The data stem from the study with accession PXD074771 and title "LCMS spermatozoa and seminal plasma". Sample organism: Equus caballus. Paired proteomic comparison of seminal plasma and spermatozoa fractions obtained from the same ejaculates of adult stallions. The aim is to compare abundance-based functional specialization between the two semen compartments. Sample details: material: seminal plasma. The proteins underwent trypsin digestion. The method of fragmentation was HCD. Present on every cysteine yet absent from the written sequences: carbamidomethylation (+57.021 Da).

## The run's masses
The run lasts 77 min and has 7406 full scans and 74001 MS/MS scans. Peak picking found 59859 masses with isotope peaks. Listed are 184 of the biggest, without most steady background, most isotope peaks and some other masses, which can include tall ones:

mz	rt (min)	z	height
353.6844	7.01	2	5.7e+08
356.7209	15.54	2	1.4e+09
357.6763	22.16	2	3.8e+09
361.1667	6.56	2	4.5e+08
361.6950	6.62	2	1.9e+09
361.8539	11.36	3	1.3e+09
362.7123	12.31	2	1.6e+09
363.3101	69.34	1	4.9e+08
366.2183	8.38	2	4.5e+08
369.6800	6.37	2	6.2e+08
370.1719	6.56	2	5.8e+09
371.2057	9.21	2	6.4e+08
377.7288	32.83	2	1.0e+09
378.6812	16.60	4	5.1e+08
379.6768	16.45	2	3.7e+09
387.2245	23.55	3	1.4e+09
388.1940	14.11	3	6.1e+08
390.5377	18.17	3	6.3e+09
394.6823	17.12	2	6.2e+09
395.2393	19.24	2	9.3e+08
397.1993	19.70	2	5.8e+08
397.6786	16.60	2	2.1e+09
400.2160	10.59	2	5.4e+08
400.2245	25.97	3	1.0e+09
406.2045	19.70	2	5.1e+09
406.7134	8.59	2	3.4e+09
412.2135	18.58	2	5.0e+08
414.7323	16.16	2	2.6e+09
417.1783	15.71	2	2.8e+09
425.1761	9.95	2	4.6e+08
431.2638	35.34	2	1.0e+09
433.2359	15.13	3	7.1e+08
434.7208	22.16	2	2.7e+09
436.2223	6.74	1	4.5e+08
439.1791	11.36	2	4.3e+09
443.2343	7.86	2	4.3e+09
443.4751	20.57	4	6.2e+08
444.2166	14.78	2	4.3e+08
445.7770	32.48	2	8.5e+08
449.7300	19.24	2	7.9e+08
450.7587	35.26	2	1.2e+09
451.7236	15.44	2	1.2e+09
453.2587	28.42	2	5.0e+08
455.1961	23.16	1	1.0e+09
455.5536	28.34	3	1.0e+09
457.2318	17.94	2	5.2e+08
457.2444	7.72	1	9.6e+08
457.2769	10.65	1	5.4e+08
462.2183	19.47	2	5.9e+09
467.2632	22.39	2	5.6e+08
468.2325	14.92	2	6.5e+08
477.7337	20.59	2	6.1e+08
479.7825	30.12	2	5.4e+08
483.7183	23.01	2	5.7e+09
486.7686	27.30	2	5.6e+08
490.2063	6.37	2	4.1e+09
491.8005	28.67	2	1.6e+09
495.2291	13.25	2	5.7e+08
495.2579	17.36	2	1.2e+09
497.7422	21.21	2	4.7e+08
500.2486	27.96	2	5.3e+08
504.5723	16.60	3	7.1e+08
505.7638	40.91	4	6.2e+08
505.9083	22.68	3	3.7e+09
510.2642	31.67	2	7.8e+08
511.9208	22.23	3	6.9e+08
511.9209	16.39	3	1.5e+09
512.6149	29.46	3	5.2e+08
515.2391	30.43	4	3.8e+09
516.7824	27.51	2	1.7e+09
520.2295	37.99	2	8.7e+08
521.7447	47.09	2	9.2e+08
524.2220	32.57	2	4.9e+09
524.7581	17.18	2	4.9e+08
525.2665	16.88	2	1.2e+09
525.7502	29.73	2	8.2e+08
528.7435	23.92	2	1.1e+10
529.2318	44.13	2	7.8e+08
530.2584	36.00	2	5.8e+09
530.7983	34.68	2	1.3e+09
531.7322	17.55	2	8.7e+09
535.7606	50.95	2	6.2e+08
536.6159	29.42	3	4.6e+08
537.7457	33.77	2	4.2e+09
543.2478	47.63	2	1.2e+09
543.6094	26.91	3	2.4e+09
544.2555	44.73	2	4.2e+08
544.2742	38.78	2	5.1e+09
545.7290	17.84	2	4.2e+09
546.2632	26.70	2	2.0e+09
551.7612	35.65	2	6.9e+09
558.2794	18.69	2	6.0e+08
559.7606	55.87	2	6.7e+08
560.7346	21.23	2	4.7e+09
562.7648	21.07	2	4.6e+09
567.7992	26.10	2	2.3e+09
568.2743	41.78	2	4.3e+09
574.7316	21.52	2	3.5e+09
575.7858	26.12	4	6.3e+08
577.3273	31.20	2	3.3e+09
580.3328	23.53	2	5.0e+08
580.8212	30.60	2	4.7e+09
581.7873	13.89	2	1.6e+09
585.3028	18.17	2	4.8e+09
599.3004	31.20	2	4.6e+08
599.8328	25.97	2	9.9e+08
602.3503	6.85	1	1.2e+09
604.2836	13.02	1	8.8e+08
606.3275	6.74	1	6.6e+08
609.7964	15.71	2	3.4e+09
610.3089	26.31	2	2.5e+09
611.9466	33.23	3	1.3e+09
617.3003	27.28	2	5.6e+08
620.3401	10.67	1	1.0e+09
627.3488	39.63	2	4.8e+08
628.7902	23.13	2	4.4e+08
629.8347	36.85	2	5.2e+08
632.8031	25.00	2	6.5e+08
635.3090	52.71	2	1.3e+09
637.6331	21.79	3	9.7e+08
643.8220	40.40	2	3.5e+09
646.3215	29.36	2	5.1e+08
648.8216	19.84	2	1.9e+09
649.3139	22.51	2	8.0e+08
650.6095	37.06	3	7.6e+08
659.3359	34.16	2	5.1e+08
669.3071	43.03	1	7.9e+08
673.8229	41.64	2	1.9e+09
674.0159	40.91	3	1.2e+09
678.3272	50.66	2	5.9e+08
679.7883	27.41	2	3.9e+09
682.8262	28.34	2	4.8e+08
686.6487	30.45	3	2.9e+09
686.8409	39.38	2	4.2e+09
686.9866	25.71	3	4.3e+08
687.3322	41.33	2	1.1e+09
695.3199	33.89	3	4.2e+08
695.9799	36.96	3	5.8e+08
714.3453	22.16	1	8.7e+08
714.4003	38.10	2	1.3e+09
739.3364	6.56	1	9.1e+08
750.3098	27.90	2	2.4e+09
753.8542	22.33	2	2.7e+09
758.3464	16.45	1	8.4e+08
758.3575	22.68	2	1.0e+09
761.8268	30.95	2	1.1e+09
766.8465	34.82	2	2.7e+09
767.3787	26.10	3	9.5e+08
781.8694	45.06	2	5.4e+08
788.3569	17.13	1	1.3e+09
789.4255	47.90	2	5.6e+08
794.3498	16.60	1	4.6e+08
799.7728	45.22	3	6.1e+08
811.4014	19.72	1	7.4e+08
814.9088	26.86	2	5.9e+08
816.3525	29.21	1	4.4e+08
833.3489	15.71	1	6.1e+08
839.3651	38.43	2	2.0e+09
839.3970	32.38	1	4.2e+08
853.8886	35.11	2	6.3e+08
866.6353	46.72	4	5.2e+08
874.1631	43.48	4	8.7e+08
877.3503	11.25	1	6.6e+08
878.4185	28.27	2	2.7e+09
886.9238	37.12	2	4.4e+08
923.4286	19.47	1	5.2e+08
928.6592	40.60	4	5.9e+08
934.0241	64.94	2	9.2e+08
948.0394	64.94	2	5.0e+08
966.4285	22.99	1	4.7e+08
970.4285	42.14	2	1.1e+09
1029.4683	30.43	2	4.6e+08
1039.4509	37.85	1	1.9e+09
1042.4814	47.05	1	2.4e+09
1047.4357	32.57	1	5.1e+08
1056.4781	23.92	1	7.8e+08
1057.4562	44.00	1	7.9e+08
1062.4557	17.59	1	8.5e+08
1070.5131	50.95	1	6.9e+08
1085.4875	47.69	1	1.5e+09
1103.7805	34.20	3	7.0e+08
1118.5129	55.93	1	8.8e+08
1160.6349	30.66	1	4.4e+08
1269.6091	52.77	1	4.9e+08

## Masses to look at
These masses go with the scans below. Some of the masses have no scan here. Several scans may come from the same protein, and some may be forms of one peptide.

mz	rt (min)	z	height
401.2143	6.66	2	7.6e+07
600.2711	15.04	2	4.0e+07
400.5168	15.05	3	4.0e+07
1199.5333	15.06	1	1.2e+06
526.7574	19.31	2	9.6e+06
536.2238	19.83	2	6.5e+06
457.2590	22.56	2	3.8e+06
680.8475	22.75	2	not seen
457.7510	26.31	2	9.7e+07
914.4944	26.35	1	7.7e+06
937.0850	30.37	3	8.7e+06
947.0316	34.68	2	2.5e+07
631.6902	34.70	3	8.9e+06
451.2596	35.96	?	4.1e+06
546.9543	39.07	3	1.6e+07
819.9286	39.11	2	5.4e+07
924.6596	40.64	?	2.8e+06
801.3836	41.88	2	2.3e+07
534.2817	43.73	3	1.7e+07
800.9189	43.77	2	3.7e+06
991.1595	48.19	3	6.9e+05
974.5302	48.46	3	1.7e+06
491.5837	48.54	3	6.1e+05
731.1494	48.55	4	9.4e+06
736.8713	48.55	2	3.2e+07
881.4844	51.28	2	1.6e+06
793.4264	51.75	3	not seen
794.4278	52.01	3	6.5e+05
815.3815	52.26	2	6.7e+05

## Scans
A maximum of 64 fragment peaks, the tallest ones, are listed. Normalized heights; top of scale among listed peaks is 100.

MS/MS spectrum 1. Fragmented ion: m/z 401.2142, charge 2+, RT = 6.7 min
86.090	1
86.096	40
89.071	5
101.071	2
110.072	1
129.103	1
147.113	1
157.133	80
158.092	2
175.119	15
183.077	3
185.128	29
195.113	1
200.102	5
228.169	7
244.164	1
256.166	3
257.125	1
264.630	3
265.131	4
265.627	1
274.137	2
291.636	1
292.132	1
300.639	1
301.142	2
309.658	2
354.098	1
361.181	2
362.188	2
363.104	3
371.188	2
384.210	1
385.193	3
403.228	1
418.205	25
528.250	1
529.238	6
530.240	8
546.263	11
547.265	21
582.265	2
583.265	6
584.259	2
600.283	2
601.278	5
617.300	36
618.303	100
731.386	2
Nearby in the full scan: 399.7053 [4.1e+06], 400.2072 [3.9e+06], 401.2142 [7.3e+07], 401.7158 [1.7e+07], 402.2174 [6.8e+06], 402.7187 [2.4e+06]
Labelled peaks: 175.119 (y1 +R); 361.181 (y3 +GE); 418.205 (y4 +G); 546.263 (y5 +Q); 617.300 (y6 +A); 185.128 (b2 +AI); 256.166 (b3 +A); 158.092 (y1-NH3); 528.250 (y5-H2O); 529.238 (y5-NH3); 264.630 (y5-H2O++); 300.639 (y6-NH3++); 157.133 (a2); 228.169 (a3); 200.102 (internal AQ); 257.125 (internal AQG); 86.096 (imm(L/I)); 101.071 (imm(Q))
Peptide call: AIAQGGER
Match probability: 99%
From: Aminopeptidase (LOC111767504, A0A3Q2KXH2)

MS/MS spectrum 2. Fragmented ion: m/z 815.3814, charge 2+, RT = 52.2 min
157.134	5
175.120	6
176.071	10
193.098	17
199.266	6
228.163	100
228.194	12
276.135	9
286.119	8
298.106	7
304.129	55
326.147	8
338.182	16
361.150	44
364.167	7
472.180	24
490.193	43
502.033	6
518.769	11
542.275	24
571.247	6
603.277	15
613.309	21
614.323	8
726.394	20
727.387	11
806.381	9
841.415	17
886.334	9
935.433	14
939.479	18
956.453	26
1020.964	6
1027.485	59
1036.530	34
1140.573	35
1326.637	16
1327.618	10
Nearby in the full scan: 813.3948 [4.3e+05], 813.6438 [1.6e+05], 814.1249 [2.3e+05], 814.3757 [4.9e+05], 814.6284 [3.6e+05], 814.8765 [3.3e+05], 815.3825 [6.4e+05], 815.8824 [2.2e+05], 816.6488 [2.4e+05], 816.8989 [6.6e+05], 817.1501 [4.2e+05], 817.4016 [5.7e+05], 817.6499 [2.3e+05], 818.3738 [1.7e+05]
Labelled peaks: 175.120 (y1 +R); 338.182 (y2 +Y); 542.275 (y4 +GF); 613.309 (y5 +A); 726.394 (y6 +L); 841.415 (y7 +D); 956.453 (y8 +D); 1027.485 (y9 +A); 1140.573 (y10 +L); 1326.637 (y12 +GE); 176.071 (b1 +[Formyl]-F); 304.129 (b2 +Q); 361.150 (b3 +G); 490.193 (b4 +E); 603.277 (b5 +L); 286.119 (b2-H2O); 472.180 (b4-H2O); 276.135 (a2); 806.381 (prec-H2O++)
Peptide call: [Formyl]-FQGELADDLAGFYR
Match probability: 90%
From: Aminopeptidase (LOC111767504, A0A3Q2KXH2)

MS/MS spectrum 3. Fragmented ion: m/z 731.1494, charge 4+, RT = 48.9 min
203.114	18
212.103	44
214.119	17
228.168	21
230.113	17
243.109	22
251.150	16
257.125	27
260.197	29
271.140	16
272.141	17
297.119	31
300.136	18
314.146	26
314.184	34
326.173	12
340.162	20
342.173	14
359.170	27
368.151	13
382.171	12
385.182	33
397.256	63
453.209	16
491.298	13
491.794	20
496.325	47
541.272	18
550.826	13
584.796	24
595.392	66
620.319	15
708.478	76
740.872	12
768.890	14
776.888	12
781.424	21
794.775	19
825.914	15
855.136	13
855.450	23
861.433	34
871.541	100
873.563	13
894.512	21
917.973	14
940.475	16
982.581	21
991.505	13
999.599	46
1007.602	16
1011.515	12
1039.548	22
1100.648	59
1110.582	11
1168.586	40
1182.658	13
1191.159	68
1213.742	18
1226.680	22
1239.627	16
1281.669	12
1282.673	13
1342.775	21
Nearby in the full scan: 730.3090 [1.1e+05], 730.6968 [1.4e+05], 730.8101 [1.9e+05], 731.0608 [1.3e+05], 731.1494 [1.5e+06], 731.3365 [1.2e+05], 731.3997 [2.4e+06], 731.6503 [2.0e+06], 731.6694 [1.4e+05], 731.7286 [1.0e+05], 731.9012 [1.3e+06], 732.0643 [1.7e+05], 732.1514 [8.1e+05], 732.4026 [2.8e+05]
Labelled peaks: 260.197 (y2 +LK); 397.256 (y3 +H); 496.325 (y4 +V); 595.392 (y5 +V); 708.478 (y6 +L); 871.541 (y7 +Y); 999.599 (y8 +Q); 1100.648 (y9 +T); 550.826 (y9++); 1213.742 (y10 +L); 1342.775 (y11 +E); 1191.159 (y20++); 1226.680 (y21++ +A); 214.119 (b3 +GVG); 271.140 (b4 +G); 541.272 (b7 +AQA); 740.872 (b15++); 982.581 (y8-NH3); 491.794 (y8-NH3++); 453.209 (b6-NH3); 620.319 (b8-H2O); 212.103 (internal TQ-H2O); 230.113 (internal TQ); 251.150 (internal HL); 257.125 (internal GAQ); 314.146 (internal GGAQ); 326.173 (internal PDI)
Peptide call: GVGGAQAPDIDRTELVELTQYLVVHLK
Match probability: 99%
From: Aminopeptidase (LOC111767504, A0A3Q2KXH2)

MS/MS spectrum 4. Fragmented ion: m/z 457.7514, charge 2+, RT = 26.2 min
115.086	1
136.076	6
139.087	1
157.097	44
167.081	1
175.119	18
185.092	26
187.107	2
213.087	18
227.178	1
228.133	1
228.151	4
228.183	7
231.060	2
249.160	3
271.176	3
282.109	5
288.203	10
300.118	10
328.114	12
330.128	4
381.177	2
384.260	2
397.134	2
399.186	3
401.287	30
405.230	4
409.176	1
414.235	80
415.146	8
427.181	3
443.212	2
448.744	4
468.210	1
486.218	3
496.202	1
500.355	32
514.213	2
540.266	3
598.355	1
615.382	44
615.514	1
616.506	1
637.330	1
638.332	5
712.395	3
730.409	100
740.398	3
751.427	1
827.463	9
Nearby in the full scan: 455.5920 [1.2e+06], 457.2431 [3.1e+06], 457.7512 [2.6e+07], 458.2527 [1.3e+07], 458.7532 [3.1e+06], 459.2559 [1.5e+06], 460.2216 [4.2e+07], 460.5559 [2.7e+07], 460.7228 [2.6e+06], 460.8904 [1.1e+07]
Labelled peaks: 175.119 (y1 +R); 288.203 (y2 +I); 401.287 (y3 +L); 500.355 (y4 +V); 615.382 (y5 +D); 730.409 (y6 +D); 827.463 (y7 +P); 414.235 (y7++); 185.092 (b2 +SP); 300.118 (b3 +D); 415.146 (b4 +D); 514.213 (b5 +V); 271.176 (y2-NH3); 384.260 (y3-NH3); 598.355 (y5-NH3); 712.395 (y6-H2O); 405.230 (y7-H2O++); 167.081 (b2-H2O); 282.109 (b3-H2O); 397.134 (b4-H2O); 496.202 (b5-H2O); 157.097 (a2); 486.218 (a5); 448.744 (prec-H2O++); 213.087 (internal PD); 227.178 (internal LI); 231.060 (internal DD); 328.114 (internal PDD); 330.128 (internal DDV); 427.181 (internal PDDV); 443.212 (internal DDVL); 540.266 (internal PDDVL)
Peptide call: SPDDVLIR
Match probability: 99%
From: Aminopeptidase (LOC111767504, A0A3Q2KXH2)

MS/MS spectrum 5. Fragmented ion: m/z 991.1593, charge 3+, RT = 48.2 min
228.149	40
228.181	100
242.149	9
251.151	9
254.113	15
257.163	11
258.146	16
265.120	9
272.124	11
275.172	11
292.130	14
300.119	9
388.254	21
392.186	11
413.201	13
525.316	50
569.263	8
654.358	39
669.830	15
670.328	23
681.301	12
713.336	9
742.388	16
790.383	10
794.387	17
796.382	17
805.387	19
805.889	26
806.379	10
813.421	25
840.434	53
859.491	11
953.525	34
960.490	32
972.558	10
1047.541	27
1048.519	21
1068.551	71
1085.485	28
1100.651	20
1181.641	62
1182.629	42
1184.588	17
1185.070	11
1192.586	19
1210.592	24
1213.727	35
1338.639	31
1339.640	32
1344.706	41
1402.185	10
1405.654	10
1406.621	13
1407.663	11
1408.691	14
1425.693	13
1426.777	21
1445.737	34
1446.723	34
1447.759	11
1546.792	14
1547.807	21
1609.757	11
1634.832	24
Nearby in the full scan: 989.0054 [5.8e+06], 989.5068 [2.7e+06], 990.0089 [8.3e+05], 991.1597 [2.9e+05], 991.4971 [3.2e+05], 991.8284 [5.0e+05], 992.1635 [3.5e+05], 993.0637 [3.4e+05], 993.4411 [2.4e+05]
Labelled peaks: 275.172 (y2 +QK); 388.254 (y3 +L); 525.316 (y4 +H); 654.358 (y5 +E); 840.434 (y6 +W); 953.525 (y7 +L); 1068.551 (y8 +D); 1181.641 (y9 +L); 1344.706 (y10 +Y); 1445.737 (y11 +T); 1546.792 (y12 +T); 242.149 (b3 +GLA); 742.388 (b7); 813.421 (b8 +A); 960.490 (b9 +F); 1047.541 (b10 +S); 1210.592 (b11 +Y); 1338.639 (b12 +Q); 669.830 (b12++); 1425.693 (b13 +S); 713.336 (b13++); 257.163 (y2-H2O); 258.146 (y2-NH3); 1192.586 (b11-H2O); 1407.663 (b13-H2O); 1609.757 (b15-H2O); 805.387 (b15-H2O++); 805.889 (b15-NH3++); 251.151 (internal LH); 265.120 (internal TY); 292.130 (internal YQ); 670.328 (b12++ 13C); 1339.640 (b12 13C); 1547.807 (y12 13C)
Peptide call: GLASYLHAFSYQSTTYLDLWEHLQK
Match probability: 99%
From: Aminopeptidase (LOC111767504, A0A3Q2KXH2)

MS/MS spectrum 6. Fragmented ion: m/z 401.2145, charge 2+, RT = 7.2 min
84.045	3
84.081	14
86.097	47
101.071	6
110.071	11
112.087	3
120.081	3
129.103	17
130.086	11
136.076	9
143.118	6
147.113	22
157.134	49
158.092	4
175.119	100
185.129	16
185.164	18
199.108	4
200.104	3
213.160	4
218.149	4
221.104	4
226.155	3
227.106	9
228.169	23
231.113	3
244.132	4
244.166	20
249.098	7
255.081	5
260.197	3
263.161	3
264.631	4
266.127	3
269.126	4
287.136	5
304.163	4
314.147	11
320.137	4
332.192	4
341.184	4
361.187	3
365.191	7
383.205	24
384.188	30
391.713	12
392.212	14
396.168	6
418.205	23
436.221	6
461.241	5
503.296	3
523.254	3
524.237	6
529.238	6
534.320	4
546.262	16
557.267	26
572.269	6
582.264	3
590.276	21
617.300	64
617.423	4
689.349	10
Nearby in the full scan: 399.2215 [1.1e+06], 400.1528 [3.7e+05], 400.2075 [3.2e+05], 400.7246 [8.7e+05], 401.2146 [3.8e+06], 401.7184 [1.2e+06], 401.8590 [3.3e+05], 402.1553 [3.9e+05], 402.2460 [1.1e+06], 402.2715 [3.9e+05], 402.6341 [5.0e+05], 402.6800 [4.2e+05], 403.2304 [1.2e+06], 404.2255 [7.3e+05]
Same precursor as scan 1. Recurring here: that scan's b2, y1, y3, y4, y5 and y6.
Labelled peaks: 175.119 (y1 +R); 304.163 (y2 +E); 361.187 (y3 +G); 418.205 (y4 +G); 546.262 (y5 +Q); 617.300 (y6 +A); 185.129 (b2 +AI); 158.092 (y1-NH3); 287.136 (y2-NH3); 529.238 (y5-NH3); 264.631 (y5-H2O++); 157.134 (a2); 228.169 (a3); 392.212 (prec-H2O++); 200.104 (internal AQ); 314.147 (internal AQGG); 84.045 (imm(E-H2O)); 86.097 (imm(L/I)); 101.071 (imm(Q)); 112.087 (imm(R-NH3))
Peptide call: AIAQGGER
Match probability: 99%
From: Aminopeptidase (LOC111767504, A0A3Q2KXH2)

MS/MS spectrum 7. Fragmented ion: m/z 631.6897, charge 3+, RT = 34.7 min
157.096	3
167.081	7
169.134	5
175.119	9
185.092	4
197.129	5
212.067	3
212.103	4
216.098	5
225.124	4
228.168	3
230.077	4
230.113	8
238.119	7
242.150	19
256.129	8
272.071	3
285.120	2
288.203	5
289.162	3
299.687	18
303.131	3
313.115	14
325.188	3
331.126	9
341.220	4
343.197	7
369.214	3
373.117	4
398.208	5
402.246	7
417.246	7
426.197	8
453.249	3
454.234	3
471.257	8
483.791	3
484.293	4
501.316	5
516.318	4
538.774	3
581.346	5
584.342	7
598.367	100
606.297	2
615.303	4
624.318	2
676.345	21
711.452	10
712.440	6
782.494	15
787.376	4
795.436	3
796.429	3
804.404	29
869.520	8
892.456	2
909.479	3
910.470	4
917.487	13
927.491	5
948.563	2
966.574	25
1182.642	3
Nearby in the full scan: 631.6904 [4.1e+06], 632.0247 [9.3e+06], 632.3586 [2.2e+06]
Labelled peaks: 175.119 (y1 +R); 289.162 (y2 +N); 402.246 (y3 +I); 501.316 (y4 +V); 598.367 (y5 +P); 299.687 (y5++); 711.452 (y6 +I); 782.494 (y7 +A); 869.520 (y8 +S); 966.574 (y9 +P); 483.791 (y9++); 242.150 (b2 +IQ); 343.197 (b3 +T); 471.257 (b4 +Q); 584.342 (b5 +L); 927.491 (b8 +QTN); 484.293 (y4-NH3); 581.346 (y5-NH3); 948.563 (y9-H2O); 225.124 (b2-NH3); 325.188 (b3-H2O); 453.249 (b4-H2O); 454.234 (b4-NH3); 795.436 (b7-H2O); 909.479 (b8-H2O); 910.470 (b8-NH3); 157.096 (internal PS-CO); 167.081 (internal PS-H2O); 169.134 (internal PV-CO); 185.092 (internal PS); 197.129 (internal PV); 212.103 (internal NP); 216.098 (internal TN); 230.113 (internal QT); 238.119 (internal PSA-H2O); 256.129 (internal PSA); 369.214 (internal PSAI)
Peptide call: IQTQLQTNPSAIPVINR
Match probability: 99%
From: Aminopeptidase (LOC111767504, A0A3Q2KXH2)

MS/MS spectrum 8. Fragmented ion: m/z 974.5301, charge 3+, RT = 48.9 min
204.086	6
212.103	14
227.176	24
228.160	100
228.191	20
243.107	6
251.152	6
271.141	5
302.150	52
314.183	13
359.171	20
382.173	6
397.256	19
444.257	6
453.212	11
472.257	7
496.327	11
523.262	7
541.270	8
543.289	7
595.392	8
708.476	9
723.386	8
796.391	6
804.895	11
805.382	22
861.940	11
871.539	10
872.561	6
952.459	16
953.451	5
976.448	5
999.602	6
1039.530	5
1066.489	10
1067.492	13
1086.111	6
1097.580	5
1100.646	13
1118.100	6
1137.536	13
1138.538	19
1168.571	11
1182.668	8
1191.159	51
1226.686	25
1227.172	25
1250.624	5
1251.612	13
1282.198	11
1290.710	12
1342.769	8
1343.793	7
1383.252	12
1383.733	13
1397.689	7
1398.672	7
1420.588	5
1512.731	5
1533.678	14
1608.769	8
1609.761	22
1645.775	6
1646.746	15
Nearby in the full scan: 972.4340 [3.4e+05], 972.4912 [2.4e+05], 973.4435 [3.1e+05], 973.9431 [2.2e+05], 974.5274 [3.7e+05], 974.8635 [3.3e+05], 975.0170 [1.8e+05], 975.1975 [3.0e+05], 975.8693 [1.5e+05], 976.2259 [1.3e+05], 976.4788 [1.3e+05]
Same neutral mass as scan 3, in a different charge state and at about the same time. Recurring here: that scan's y5, y6, y7, y8, y9, y11, y20++ and y21++.
Labelled peaks: 397.256 (y3 +HLK); 496.327 (y4 +V); 595.392 (y5 +V); 708.476 (y6 +L); 871.539 (y7 +Y); 999.602 (y8 +Q); 1100.646 (y9 +T); 1342.769 (y11 +EL); 1191.159 (y20++); 1226.686 (y21++ +A); 1290.710 (y22++ +Q); 1383.252 (y25++ +GGA); 271.141 (b4); 541.270 (b7 +AQA); 1282.198 (y22-NH3++); 453.212 (b6-NH3); 523.262 (b7-H2O)
Peptide call: GVGGAQAPDIDRTELVELTQYLVVHLK
Match probability: 99%
From: Aminopeptidase (LOC111767504, A0A3Q2KXH2)

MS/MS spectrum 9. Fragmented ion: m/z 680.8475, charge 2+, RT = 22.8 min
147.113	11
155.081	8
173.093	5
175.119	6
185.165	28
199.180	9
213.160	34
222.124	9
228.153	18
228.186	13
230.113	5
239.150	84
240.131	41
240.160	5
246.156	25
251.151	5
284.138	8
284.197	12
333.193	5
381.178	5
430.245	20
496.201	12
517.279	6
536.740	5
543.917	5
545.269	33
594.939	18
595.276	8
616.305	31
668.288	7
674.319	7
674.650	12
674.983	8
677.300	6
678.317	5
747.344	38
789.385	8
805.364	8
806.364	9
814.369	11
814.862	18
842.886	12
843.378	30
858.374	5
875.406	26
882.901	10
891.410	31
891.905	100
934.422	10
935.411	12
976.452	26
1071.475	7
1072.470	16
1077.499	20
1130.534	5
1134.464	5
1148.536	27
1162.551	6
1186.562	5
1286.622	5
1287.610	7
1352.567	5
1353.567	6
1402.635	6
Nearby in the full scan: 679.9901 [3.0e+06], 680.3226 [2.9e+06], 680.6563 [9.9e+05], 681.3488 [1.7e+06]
Labelled peaks: 175.119 (y1 +R); 246.156 (y2 +A); 545.269 (y5 +PSD); 616.305 (y6 +A); 747.344 (y7 +M); 875.406 (y8 +Q); 976.452 (y9 +T); 1077.499 (y10 +T); 1148.536 (y11 +A); 213.160 (b2 +VL); 284.197 (b3 +A); 858.374 (y8-NH3); 1130.534 (y11-H2O); 185.165 (a2)
Peptide call: VLATTQMAPSDAR
Match probability: 99%
From: a variant or close relative of Aminopeptidase (LOC111767504, A0A3Q2KXH2)
Further peaks fit a co-eluting peptide: QKPGPEDTLHEQCSPWK (3+), giving 147.113 (y1); 333.193 (y2); 430.245 (y3); 517.279 (y4); 805.364 (y6); 1071.475 (y8)

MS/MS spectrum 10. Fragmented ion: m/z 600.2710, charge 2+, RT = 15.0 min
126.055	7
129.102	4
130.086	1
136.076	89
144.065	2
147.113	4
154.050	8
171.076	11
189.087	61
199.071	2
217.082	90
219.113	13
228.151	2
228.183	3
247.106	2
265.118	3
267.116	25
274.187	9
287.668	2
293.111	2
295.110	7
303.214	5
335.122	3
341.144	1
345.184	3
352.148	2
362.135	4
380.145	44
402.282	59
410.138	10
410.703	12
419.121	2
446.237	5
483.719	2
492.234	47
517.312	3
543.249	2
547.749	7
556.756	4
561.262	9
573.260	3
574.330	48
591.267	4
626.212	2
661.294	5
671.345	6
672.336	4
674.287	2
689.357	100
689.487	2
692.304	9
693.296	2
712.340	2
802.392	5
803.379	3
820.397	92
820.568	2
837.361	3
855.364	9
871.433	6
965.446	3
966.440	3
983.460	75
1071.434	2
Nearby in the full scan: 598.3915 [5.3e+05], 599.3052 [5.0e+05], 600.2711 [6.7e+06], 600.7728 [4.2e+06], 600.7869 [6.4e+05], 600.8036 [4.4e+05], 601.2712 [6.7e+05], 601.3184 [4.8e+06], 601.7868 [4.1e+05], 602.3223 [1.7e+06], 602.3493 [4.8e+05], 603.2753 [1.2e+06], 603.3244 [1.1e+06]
Labelled peaks: 147.113 (y1 +K); 303.214 (y2 +R); 402.282 (y3 +V); 517.312 (y4 +D); 574.330 (y5 +G); 287.668 (y5++); 689.357 (y6 +D); 345.184 (y6++); 820.397 (y7 +M); 410.703 (y7++); 983.460 (y8 +Y); 492.234 (y8++); 556.756 (y9++ +E); 217.082 (b2 +SE); 380.145 (b3 +Y); 626.212 (b5 +MD); 129.102 (y1-H2O); 130.086 (y1-NH3); 671.345 (y6-H2O); 672.336 (y6-NH3); 802.392 (y7-H2O); 965.446 (y8-H2O); 966.440 (y8-NH3); 483.719 (y8-NH3++); 547.749 (y9-H2O++); 199.071 (b2-H2O); 362.135 (b3-H2O); 189.087 (a2); 352.148 (a3); 591.267 (prec-H2O++); 265.118 (internal EY-CO); 267.116 (internal YM-CO); 293.111 (internal EY); 295.110 (internal YM); 410.138 (internal YMD); 419.121 (internal MDGD); 136.076 (imm(Y))
Peptide call: SEYMDGDVRK
Match probability: 99%
From: Aminopeptidase (LOC111767504, A0A3Q2KXH2)

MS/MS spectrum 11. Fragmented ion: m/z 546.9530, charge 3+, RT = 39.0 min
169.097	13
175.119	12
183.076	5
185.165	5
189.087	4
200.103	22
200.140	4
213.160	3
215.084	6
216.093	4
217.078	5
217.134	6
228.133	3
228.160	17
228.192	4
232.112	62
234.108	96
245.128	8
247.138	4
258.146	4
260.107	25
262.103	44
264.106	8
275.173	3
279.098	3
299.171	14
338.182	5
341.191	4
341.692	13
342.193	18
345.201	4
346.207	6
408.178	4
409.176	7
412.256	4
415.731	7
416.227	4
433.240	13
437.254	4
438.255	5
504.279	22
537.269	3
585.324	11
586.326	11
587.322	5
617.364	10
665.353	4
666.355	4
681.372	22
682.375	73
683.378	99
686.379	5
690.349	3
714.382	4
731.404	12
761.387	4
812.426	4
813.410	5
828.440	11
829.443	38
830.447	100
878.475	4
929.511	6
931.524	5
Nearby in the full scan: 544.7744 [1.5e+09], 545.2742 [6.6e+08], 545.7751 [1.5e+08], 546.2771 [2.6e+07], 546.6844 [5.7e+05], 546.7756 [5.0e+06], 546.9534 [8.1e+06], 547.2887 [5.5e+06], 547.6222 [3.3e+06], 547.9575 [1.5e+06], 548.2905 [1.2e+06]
Labelled peaks: 275.173 (y2 +QK); 346.207 (y3 +A); 433.240 (y4 +S); 504.279 (y5 +A); 617.364 (y6 +L); 731.404 (y7 +N); 878.475 (y8 +F); 200.103 (b2 +AQ); 299.171 (b3 +V); 412.256 (b4 +I); 690.349 (b6 +YD); 761.387 (b7 +A); 258.146 (y2-NH3); 714.382 (y7-NH3); 183.076 (b2-NH3)
Peptide call: AQVIYDAFNLASAQK
Match probability: 90%
From: Aminopeptidase (LOC111767504, A0A3Q2KXH2)

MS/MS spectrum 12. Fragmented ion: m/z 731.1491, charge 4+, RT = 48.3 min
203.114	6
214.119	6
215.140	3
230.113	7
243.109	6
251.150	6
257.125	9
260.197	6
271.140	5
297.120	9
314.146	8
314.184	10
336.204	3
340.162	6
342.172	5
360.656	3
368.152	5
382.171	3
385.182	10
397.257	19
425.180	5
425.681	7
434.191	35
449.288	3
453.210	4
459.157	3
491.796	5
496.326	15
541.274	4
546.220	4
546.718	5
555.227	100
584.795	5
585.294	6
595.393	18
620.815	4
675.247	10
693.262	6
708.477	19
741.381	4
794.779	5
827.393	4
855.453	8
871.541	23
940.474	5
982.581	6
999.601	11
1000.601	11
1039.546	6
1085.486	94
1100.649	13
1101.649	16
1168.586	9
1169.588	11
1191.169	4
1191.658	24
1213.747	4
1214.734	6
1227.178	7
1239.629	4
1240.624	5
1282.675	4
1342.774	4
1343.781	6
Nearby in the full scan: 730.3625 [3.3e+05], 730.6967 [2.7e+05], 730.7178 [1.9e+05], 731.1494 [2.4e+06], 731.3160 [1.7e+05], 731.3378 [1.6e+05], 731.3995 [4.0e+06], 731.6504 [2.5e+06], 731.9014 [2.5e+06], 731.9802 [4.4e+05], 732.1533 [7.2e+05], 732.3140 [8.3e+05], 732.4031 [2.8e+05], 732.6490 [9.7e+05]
Same neutral mass as scan 8, in a different charge state. The peaks in common include scan 8's y4, y5, y6, y7, y8, y9, y11 and y20++.
Labelled peaks: 260.197 (y2 +LK); 397.257 (y3 +H); 496.326 (y4 +V); 595.393 (y5 +V); 708.477 (y6 +L); 871.541 (y7 +Y); 999.601 (y8 +Q); 1100.649 (y9 +T); 1342.774 (y11 +EL); 1191.169 (y20++); 214.119 (b3 +GVG); 271.140 (b4 +G); 541.274 (b7 +AQA); 982.581 (y8-NH3); 453.210 (b6-NH3); 257.125 (internal GAQ); 314.146 (internal GGAQ); 336.204 (internal VVH); 449.288 (internal LVVH); 1000.601 (y8 13C); 1101.649 (y9 13C); 1343.781 (y11 13C)
Peptide call: GVGGAQAPDIDRTELVELTQYLVVHLK
Match probability: 99%
From: Aminopeptidase (LOC111767504, A0A3Q2KXH2)

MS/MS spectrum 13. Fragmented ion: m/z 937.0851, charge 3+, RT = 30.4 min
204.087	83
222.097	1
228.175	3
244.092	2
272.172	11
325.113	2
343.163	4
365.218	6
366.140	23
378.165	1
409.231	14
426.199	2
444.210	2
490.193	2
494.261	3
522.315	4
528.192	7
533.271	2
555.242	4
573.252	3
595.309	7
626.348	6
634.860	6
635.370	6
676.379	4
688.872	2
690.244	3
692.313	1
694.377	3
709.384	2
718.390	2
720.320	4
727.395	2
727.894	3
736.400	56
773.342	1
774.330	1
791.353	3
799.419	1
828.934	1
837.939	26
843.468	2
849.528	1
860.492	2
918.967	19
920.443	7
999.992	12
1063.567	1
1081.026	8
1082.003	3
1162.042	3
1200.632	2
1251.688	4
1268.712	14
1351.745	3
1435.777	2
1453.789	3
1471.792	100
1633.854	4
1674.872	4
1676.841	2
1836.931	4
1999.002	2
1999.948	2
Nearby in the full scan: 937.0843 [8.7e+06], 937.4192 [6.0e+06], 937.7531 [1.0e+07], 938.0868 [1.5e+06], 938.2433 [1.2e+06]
Labelled peaks: 272.172 (y2 +PR); 409.231 (y3 +H); 522.315 (y4 +I); 849.528 (y7 +ITL); 533.271 (b5); 860.492 (b8 +TLI); 843.468 (b8-NH3); 204.087 (oxonium HexNAc); 366.140 (oxonium HexHexNAc); 528.192 (oxonium Hex2HexNAc); 634.860 (Y0++); 736.400 (Y1++); 837.939 (Y2++); 918.967 (Y3++); 999.992 (Y4++); 1081.026 (Y5++); 1268.712 (Y0); 1471.792 (Y1); 1674.872 (Y2); 1836.931 (Y3)
Peptide call: ASFN[Glycan:HexNAc2Hex7]ITLIHPR
Match probability: 90%
From: Aminopeptidase (LOC111767504, A0A3Q2KXH2)

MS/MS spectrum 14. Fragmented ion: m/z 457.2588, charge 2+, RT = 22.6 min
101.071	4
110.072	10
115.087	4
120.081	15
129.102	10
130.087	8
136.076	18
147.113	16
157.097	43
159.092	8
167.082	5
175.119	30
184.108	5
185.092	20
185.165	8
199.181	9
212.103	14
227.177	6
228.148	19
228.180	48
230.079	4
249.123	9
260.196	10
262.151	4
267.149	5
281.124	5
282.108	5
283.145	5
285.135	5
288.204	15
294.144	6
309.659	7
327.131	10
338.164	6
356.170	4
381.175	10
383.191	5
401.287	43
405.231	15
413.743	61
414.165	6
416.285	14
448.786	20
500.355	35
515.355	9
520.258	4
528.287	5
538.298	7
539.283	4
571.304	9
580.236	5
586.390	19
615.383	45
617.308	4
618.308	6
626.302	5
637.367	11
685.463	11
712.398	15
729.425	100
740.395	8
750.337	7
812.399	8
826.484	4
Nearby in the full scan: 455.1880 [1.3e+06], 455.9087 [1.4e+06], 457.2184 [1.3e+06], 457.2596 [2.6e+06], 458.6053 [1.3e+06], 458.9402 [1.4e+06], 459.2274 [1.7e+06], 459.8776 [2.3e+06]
Labelled peaks: 175.119 (y1 +R); 288.204 (y2 +I); 401.287 (y3 +L); 500.355 (y4 +V); 615.383 (y5 +D); 729.425 (y6 +N); 826.484 (y7 +P); 413.743 (y7++); 185.092 (b2 +SP); 414.165 (b4 +ND); 712.398 (y6-NH3); 405.231 (y7-NH3++); 167.082 (b2-H2O); 281.124 (b3-H2O); 282.108 (b3-NH3); 157.097 (a2); 184.108 (internal PN-CO); 199.181 (internal LI-CO); 212.103 (internal PN); 227.177 (internal LI); 230.079 (internal ND); 327.131 (internal PND); 539.283 (internal PNDVL)
Peptide call: SPNDVLIR
Match probability: 99%
From: a variant or close relative of Aminopeptidase (LOC111767504, A0A3Q2KXH2)

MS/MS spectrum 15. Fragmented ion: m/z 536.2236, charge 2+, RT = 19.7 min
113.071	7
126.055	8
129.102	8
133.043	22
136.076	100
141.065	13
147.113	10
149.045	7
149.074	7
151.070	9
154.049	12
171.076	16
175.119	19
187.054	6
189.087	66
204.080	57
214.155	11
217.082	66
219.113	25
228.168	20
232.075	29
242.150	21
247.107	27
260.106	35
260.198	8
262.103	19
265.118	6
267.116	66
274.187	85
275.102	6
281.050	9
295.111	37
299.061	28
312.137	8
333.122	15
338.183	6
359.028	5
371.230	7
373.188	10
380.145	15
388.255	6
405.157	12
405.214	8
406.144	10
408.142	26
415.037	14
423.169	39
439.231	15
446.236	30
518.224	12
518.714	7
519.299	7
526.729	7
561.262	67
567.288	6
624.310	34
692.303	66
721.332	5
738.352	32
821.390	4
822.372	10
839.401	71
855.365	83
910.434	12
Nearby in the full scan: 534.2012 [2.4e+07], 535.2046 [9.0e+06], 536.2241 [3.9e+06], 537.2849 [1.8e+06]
Relative to scan 10, this peptide measures about 128.09 Da lighter. Recurring here: scan 10's b2 and b3. Shifted by that mass: that scan's y2 to 175.119 (y1 here), y3 to 274.187 (y2 here), y5 to 446.236 (y4 here), y6 to 561.262 (y5 here), y7 to 692.303 (y6 here).
Labelled peaks: 175.119 (y1 +R); 274.187 (y2 +V); 446.236 (y4 +GD); 561.262 (y5 +D); 692.303 (y6 +M); 855.365 (y7 +Y); 217.082 (b2 +SE); 380.145 (b3 +Y); 189.087 (a2); 136.076 (imm(Y))
Peptide call: SEYMDGDVR
Match probability: 99%
From: Aminopeptidase (LOC111767504, A0A3Q2KXH2)

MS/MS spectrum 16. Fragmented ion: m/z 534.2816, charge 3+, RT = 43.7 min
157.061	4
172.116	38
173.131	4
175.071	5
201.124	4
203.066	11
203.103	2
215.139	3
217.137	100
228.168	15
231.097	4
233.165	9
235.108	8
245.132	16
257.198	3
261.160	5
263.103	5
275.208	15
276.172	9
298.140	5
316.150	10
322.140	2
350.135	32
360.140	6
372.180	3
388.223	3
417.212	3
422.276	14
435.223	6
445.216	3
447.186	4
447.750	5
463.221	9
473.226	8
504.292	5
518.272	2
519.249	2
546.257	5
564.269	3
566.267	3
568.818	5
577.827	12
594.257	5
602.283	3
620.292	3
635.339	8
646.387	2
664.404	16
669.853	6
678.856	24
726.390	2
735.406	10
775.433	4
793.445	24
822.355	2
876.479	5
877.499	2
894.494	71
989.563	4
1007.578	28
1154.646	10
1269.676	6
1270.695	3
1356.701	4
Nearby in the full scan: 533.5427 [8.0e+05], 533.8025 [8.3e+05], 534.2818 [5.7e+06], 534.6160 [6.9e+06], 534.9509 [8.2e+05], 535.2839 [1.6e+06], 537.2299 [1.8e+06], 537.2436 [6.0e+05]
Labelled peaks: 275.208 (y2 +KK); 422.276 (y3 +F); 664.404 (y5 +EL); 793.445 (y6 +E); 894.494 (y7 +T); 447.750 (y7++); 1007.578 (y8 +L); 504.292 (y8++); 1154.646 (y9 +F); 577.827 (y9++); 1269.676 (y10 +D); 635.339 (y10++); 1356.701 (y11 +S); 678.856 (y11++); 245.132 (b2 +ML); 447.186 (b4 +SD); 594.257 (b5 +F); 257.198 (y2-H2O); 646.387 (y5-H2O); 775.433 (y6-H2O); 388.223 (y6-H2O++); 876.479 (y7-H2O); 989.563 (y8-H2O); 568.818 (y9-H2O++); 669.853 (y11-H2O++); 726.390 (y12-H2O++); 217.137 (a2); 566.267 (a5); 175.071 (internal SD-CO); 201.124 (internal LS); 203.066 (internal SD); 203.103 (internal TE-CO); 215.139 (internal LT); 231.097 (internal TE); 233.165 (internal FL-CO); 235.108 (internal DF-CO); 261.160 (internal FL); 263.103 (internal DF); 276.172 (internal FK); 298.140 (internal LSD-H2O); 316.150 (internal LSD); 350.135 (internal SDF); 360.140 (internal TEE); 463.221 (internal LSDF); 473.226 (internal LTEE)
Peptide call: MLSDFLTEELFKK
Match probability: 99%
From: Aminopeptidase (LOC111767504, A0A3Q2KXH2)

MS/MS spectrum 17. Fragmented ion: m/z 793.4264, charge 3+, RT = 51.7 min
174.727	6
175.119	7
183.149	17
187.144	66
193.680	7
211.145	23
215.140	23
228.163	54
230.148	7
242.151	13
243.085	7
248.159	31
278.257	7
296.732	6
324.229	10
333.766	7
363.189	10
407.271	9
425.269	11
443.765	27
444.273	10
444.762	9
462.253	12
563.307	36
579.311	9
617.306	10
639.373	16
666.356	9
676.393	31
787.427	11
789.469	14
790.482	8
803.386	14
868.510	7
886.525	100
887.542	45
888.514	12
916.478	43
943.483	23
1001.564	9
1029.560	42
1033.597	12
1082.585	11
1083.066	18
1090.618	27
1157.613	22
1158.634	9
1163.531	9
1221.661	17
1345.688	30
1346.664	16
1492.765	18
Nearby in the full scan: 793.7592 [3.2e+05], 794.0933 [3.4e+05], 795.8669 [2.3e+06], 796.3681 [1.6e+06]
Labelled peaks: 248.159 (y2 +TK); 363.189 (y3 +D); 462.253 (y4 +V); 563.307 (y5 +T); 676.393 (y6 +I); 789.469 (y7 +L); 886.525 (y8 +P); 443.765 (y8++); 1033.597 (y9 +F); 1090.618 (y10 +G); 1221.661 (y11 +M); 1082.585 (y18++); 215.140 (b2 +TI); 617.306 (b5 +MDR); 803.386 (b6 +W); 916.478 (b7 +I); 1029.560 (b8 +L); 1157.613 (b9 +Q); 579.311 (b9++); 1345.688 (b11 +MG); 1492.765 (b12 +F); 230.148 (y2-H2O); 868.510 (y8-H2O); 666.356 (y12-H2O++); 187.144 (a2); 1001.564 (a8); 787.427 (prec-H2O+++); 183.149 (internal PL-CO); 211.145 (internal PL); 242.151 (internal LQ); 324.229 (internal PLI); 639.373 (internal PLITVD)
Peptide call: TIMDRWILQMGFPLITVDTK
Match probability: 99%
From: Aminopeptidase (LOC111767504, A0A3Q2KXH2)

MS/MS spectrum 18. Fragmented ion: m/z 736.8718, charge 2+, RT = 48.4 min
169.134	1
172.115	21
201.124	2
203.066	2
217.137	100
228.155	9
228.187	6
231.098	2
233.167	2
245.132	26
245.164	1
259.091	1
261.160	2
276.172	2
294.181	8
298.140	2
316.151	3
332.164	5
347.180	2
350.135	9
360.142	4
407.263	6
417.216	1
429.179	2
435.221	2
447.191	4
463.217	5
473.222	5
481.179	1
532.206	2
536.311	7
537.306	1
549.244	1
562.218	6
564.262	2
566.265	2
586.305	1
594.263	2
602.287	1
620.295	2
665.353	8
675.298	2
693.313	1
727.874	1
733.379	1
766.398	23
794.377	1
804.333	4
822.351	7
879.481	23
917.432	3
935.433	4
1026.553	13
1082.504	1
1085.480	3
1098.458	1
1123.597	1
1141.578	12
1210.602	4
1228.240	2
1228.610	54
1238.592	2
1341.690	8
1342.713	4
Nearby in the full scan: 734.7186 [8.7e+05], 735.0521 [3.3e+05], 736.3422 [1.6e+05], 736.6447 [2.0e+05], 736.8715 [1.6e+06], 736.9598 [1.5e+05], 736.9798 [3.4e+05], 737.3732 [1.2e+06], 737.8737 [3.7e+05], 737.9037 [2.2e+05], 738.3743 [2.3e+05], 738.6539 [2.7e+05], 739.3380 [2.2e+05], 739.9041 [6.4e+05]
Compared with scan 16, this peptide measures about 128.09 Da lighter. Recurring here: that scan's b2, b4 and b5. Moved by the same mass: that scan's y3 to 294.181 (y2 here), y5 to 536.311 (y4 here), y6 to 665.353 (y5 here), y7 to 766.398 (y6 here), y8 to 879.481 (y7 here).
Labelled peaks: 294.181 (y2 +FK); 407.263 (y3 +L); 536.311 (y4 +E); 665.353 (y5 +E); 766.398 (y6 +T); 879.481 (y7 +L); 1026.553 (y8 +F); 1141.578 (y9 +D); 1228.610 (y10 +S); 1341.690 (y11 +L); 245.132 (b2 +ML); 332.164 (b3 +S); 447.191 (b4 +D); 594.263 (b5 +F); 276.172 (y2-H2O); 1210.602 (y10-H2O); 429.179 (b4-H2O); 217.137 (a2); 566.265 (a5); 727.874 (prec-H2O++); 201.124 (internal LS); 203.066 (internal SD); 231.098 (internal TE); 233.167 (internal FL-CO); 259.091 (internal EE); 261.160 (internal FL); 298.140 (internal LSD-H2O); 316.151 (internal LSD); 350.135 (internal SDF); 360.142 (internal TEE); 463.217 (internal LSDF); 473.222 (internal LTEE)
Peptide call: MLSDFLTEELFK
Match probability: 99%
From: Aminopeptidase (LOC111767504, A0A3Q2KXH2)

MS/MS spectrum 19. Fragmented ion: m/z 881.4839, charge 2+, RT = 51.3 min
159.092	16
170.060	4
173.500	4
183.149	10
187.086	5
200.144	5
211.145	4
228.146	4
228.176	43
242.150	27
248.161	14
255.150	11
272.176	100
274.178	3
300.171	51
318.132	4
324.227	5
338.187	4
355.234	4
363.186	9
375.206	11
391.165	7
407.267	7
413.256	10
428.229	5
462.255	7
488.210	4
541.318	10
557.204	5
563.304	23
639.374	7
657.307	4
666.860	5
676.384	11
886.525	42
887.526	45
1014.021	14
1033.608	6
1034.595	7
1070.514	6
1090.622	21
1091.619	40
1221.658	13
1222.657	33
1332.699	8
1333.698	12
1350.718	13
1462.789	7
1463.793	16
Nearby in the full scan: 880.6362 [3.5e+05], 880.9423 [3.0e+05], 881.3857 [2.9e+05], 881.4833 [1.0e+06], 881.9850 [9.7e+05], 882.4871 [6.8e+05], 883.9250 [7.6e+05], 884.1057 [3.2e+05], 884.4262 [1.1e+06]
Against scan 17, the neutral mass is about 616.30 Da lighter. Recurring here: scan 17's y3, y4, y5, y6, y8, y9, y10 and y11. Moved by the same mass: scan 17's b7 to 300.171 (b2 here), b8 to 413.256 (b3 here), b9 to 541.318 (b4 here).
Labelled peaks: 248.161 (y2 +TK); 363.186 (y3 +D); 462.255 (y4 +V); 563.304 (y5 +T); 676.384 (y6 +I); 886.525 (y8 +PL); 1033.608 (y9 +F); 1090.622 (y10 +G); 1221.658 (y11 +M); 1462.789 (y13 +LQ); 300.171 (b2 +WI); 413.256 (b3 +L); 541.318 (b4 +Q); 1332.699 (y12-NH3); 666.860 (y12-NH3++); 272.176 (a2); 183.149 (internal PL-CO); 211.145 (internal PL); 242.150 (internal LQ); 324.227 (internal PLI); 355.234 (internal ILQ); 639.374 (internal PLITVD); 159.092 (imm(W)); 887.526 (y8 13C); 1333.698 (y12-NH3 13C)
Peptide call: WILQMGFPLITVDTK
Match probability: 99%
From: Aminopeptidase (LOC111767504, A0A3Q2KXH2)

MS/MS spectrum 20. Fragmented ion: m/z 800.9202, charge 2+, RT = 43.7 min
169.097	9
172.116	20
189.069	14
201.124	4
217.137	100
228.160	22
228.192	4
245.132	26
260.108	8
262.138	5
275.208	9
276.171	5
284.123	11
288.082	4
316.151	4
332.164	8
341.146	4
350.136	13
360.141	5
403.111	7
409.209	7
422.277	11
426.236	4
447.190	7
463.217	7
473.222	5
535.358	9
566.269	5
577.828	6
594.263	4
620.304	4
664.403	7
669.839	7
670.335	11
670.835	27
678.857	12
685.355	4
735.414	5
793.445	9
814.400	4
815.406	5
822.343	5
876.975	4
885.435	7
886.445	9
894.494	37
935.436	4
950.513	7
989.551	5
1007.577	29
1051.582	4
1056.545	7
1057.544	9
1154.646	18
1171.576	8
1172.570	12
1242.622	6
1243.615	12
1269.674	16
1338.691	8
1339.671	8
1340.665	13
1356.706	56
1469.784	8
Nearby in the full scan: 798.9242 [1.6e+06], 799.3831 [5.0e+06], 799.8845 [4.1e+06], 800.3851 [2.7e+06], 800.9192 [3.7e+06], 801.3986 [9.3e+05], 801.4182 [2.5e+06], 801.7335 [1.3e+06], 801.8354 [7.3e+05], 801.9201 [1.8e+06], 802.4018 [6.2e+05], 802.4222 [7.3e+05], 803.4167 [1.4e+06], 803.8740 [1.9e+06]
Same neutral mass as scan 16, in a different charge state and at about the same time. Shared peaks include that scan's y6, y7, y8, y9, y9++, y10, y11 and y11++.
Labelled peaks: 275.208 (y2 +KK); 422.277 (y3 +F); 535.358 (y4 +L); 664.403 (y5 +E); 793.445 (y6 +E); 894.494 (y7 +T); 1007.577 (y8 +L); 1154.646 (y9 +F); 577.828 (y9++); 1269.674 (y10 +D); 1356.706 (y11 +S); 678.857 (y11++); 1469.784 (y12 +L); 245.132 (b2 +ML); 332.164 (b3 +S); 447.190 (b4 +D); 594.263 (b5 +F); 1338.691 (y11-H2O); 1339.671 (y11-NH3); 217.137 (a2); 566.269 (a5); 201.124 (internal LS); 276.171 (internal FK); 316.151 (internal LSD); 350.136 (internal SDF); 360.141 (internal TEE); 463.217 (internal LSDF); 473.222 (internal LTEE)
Peptide call: MLSDFLTEELFKK
Match probability: 99%
From: Aminopeptidase (LOC111767504, A0A3Q2KXH2)
Further peaks fit a co-eluting peptide: MGAPADGLAEYLFDK (2+), giving 189.069 (b2); 260.108 (b3); 262.138 (y2); 409.209 (y3); 685.355 (y5); 814.400 (y6); 885.435 (y7)

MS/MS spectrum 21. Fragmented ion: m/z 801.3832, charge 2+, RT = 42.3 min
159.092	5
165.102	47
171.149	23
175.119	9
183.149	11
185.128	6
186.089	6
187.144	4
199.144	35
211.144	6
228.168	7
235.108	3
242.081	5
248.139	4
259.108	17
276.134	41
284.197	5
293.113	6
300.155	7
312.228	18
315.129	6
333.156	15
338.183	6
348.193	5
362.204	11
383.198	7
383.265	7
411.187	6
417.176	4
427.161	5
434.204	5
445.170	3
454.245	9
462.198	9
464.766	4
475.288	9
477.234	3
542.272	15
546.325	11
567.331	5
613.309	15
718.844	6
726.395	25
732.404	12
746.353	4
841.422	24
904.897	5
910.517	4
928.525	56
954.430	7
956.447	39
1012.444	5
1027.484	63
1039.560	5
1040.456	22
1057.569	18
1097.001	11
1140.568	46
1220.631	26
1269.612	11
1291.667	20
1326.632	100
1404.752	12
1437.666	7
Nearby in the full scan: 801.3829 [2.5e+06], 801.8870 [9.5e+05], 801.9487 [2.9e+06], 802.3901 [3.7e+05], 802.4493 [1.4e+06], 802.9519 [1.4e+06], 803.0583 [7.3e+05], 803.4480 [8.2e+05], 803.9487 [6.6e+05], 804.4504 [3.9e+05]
Relative to scan 2, the neutral mass is about 28.00 Da lighter. The peaks in common include scan 2's y4, y5, y6, y7, y8, y9, y10 and y12. Moved by the same mass: that scan's b2 to 276.134, b3 to 333.156, b4 to 462.198.
Labelled peaks: 175.119 (y1 +R); 338.183 (y2 +Y); 542.272 (y4 +GF); 613.309 (y5 +A); 726.395 (y6 +L); 841.422 (y7 +D); 956.447 (y8 +D); 1027.484 (y9 +A); 1140.568 (y10 +L); 1269.612 (y11 +E); 1326.632 (y12 +G); 276.134 (b2 +FQ); 333.156 (b3 +G); 462.198 (b4 +E); 1437.666 (y13-NH3); 718.844 (y13-H2O++); 259.108 (b2-NH3); 445.170 (b4-NH3); 248.139 (a2); 434.204 (a4); 185.128 (internal LA); 186.089 (internal QG); 300.155 (internal GEL); 315.129 (internal QGE)
Peptide call: FQGELADDLAGFYR
Match probability: 99%
From: Aminopeptidase (LOC111767504, A0A3Q2KXH2)

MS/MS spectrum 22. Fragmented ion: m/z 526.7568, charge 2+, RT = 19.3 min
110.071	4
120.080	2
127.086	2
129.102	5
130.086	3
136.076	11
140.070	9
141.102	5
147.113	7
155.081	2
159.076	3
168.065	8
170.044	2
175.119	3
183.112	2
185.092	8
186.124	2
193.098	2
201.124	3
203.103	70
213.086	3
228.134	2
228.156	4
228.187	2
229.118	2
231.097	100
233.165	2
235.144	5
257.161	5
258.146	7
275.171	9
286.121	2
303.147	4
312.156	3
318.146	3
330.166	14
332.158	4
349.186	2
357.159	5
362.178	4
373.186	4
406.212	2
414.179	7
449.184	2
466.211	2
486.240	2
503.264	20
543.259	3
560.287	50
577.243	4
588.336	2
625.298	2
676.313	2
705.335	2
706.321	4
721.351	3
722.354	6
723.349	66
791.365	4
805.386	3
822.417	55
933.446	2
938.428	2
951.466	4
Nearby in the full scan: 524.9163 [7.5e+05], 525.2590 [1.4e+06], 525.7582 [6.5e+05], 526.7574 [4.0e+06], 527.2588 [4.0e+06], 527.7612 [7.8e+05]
Labelled peaks: 147.113 (y1 +K); 275.171 (y2 +Q); 406.212 (y3 +M); 503.264 (y4 +P); 560.287 (y5 +G); 723.349 (y6 +Y); 362.178 (y6++); 822.417 (y7 +V); 951.466 (y8 +E); 231.097 (b2 +TE); 330.166 (b3 +V); 129.102 (y1-H2O); 130.086 (y1-NH3); 257.161 (y2-H2O); 258.146 (y2-NH3); 486.240 (y4-NH3); 543.259 (y5-NH3); 706.321 (y6-NH3); 805.386 (y7-NH3); 933.446 (y8-H2O); 213.086 (b2-H2O); 312.156 (b3-H2O); 203.103 (a2); 127.086 (internal GP-CO); 155.081 (internal GP); 201.124 (internal EV-CO); 229.118 (internal EV); 286.121 (internal GPM); 318.146 (internal YGP); 357.159 (internal PMQ); 414.179 (internal GPMQ); 449.184 (internal YGPM); 136.076 (imm(Y))
Peptide call: TEVYGPMQK
Match probability: 99%
From: Aminopeptidase (LOC111767504, A0A3Q2KXH2)

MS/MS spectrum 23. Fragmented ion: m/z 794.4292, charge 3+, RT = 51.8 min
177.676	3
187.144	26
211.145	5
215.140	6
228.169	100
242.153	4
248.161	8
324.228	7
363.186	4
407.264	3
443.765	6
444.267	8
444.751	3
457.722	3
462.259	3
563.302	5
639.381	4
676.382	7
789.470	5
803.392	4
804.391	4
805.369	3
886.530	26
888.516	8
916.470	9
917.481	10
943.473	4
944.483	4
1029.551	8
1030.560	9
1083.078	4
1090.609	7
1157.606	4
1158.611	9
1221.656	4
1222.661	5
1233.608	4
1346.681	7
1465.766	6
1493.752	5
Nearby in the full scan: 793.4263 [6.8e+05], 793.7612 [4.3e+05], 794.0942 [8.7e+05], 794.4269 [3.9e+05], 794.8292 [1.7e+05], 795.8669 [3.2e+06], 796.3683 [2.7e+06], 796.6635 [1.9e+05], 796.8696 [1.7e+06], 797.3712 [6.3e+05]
Labelled peaks: 248.161 (y2 +TK); 363.186 (y3 +D); 462.259 (y4 +V); 563.302 (y5 +T); 676.382 (y6 +I); 789.470 (y7 +L); 886.530 (y8 +P); 443.765 (y8++); 1090.609 (y10 +GF); 1221.656 (y11 +M); 215.140 (b2 +TI); 803.392 (b6); 916.470 (b7 +I); 1029.551 (b8 +L); 1157.606 (b9 +Q); 187.144 (a2); 324.228 (internal PLI); 444.267 (y8++ 13C); 804.391 (b6 13C); 917.481 (b7 13C); 1030.560 (b8 13C); 1158.611 (b9 13C); 1222.661 (y11 13C)
Peptide call: TIMDRWILQMGFPLITVDTK picked at isotope +3
Match probability: 99%
From: Aminopeptidase (LOC111767504, A0A3Q2KXH2)

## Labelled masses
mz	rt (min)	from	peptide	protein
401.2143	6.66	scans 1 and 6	AIAQGGER	Aminopeptidase (A0A3Q2KXH2)
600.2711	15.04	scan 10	SEYMDGDVRK	Aminopeptidase (A0A3Q2KXH2)
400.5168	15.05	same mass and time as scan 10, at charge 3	SEYMDGDVRK	Aminopeptidase (A0A3Q2KXH2)
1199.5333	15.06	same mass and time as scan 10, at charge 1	SEYMDGDVRK	Aminopeptidase (A0A3Q2KXH2)
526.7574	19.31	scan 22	TEVYGPMQK	Aminopeptidase (A0A3Q2KXH2)
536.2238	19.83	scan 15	SEYMDGDVR	Aminopeptidase (A0A3Q2KXH2)
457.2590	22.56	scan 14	SPNDVLIR	a variant or close relative of Aminopeptidase (A0A3Q2KXH2)
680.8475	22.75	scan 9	VLATTQMAPSDAR	a variant or close relative of Aminopeptidase (A0A3Q2KXH2)
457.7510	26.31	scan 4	SPDDVLIR	Aminopeptidase (A0A3Q2KXH2)
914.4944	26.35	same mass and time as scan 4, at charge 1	SPDDVLIR	Aminopeptidase (A0A3Q2KXH2)
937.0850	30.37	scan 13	ASFN[Glycan:HexNAc2Hex7]ITLIHPR	Aminopeptidase (A0A3Q2KXH2)
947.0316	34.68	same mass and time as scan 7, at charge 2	IQTQLQTNPSAIPVINR	Aminopeptidase (A0A3Q2KXH2)
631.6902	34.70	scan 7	IQTQLQTNPSAIPVINR	Aminopeptidase (A0A3Q2KXH2)
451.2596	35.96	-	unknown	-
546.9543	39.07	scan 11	AQVIYDAFNLASAQK	Aminopeptidase (A0A3Q2KXH2)
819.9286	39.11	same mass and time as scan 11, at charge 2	AQVIYDAFNLASAQK	Aminopeptidase (A0A3Q2KXH2)
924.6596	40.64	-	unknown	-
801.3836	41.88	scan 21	FQGELADDLAGFYR	Aminopeptidase (A0A3Q2KXH2)
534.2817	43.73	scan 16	MLSDFLTEELFKK	Aminopeptidase (A0A3Q2KXH2)
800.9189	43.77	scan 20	MLSDFLTEELFKK	Aminopeptidase (A0A3Q2KXH2)
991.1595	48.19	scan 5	GLASYLHAFSYQSTTYLDLWEHLQK	Aminopeptidase (A0A3Q2KXH2)
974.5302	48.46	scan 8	GVGGAQAPDIDRTELVELTQYLVVHLK	Aminopeptidase (A0A3Q2KXH2)
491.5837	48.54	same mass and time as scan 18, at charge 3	MLSDFLTEELFK	Aminopeptidase (A0A3Q2KXH2)
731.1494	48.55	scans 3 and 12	GVGGAQAPDIDRTELVELTQYLVVHLK	Aminopeptidase (A0A3Q2KXH2)
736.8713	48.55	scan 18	MLSDFLTEELFK	Aminopeptidase (A0A3Q2KXH2)
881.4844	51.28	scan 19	WILQMGFPLITVDTK	Aminopeptidase (A0A3Q2KXH2)
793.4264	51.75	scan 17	TIMDRWILQMGFPLITVDTK	Aminopeptidase (A0A3Q2KXH2)
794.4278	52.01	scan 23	TIMDRWILQMGFPLITVDTK picked at isotope +3	Aminopeptidase (A0A3Q2KXH2)
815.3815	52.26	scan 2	[Formyl]-FQGELADDLAGFYR	Aminopeptidase (A0A3Q2KXH2)

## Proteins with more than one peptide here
- Scans 1, 2, 3, 4, 5, 6, 7, 8, 9, 10, 11, 12, 13, 14, 15, 16, 17, 18, 19, 20, 21, 22 and 23: 17 peptides of Aminopeptidase (LOC111767504, A0A3Q2KXH2) or of its close relatives.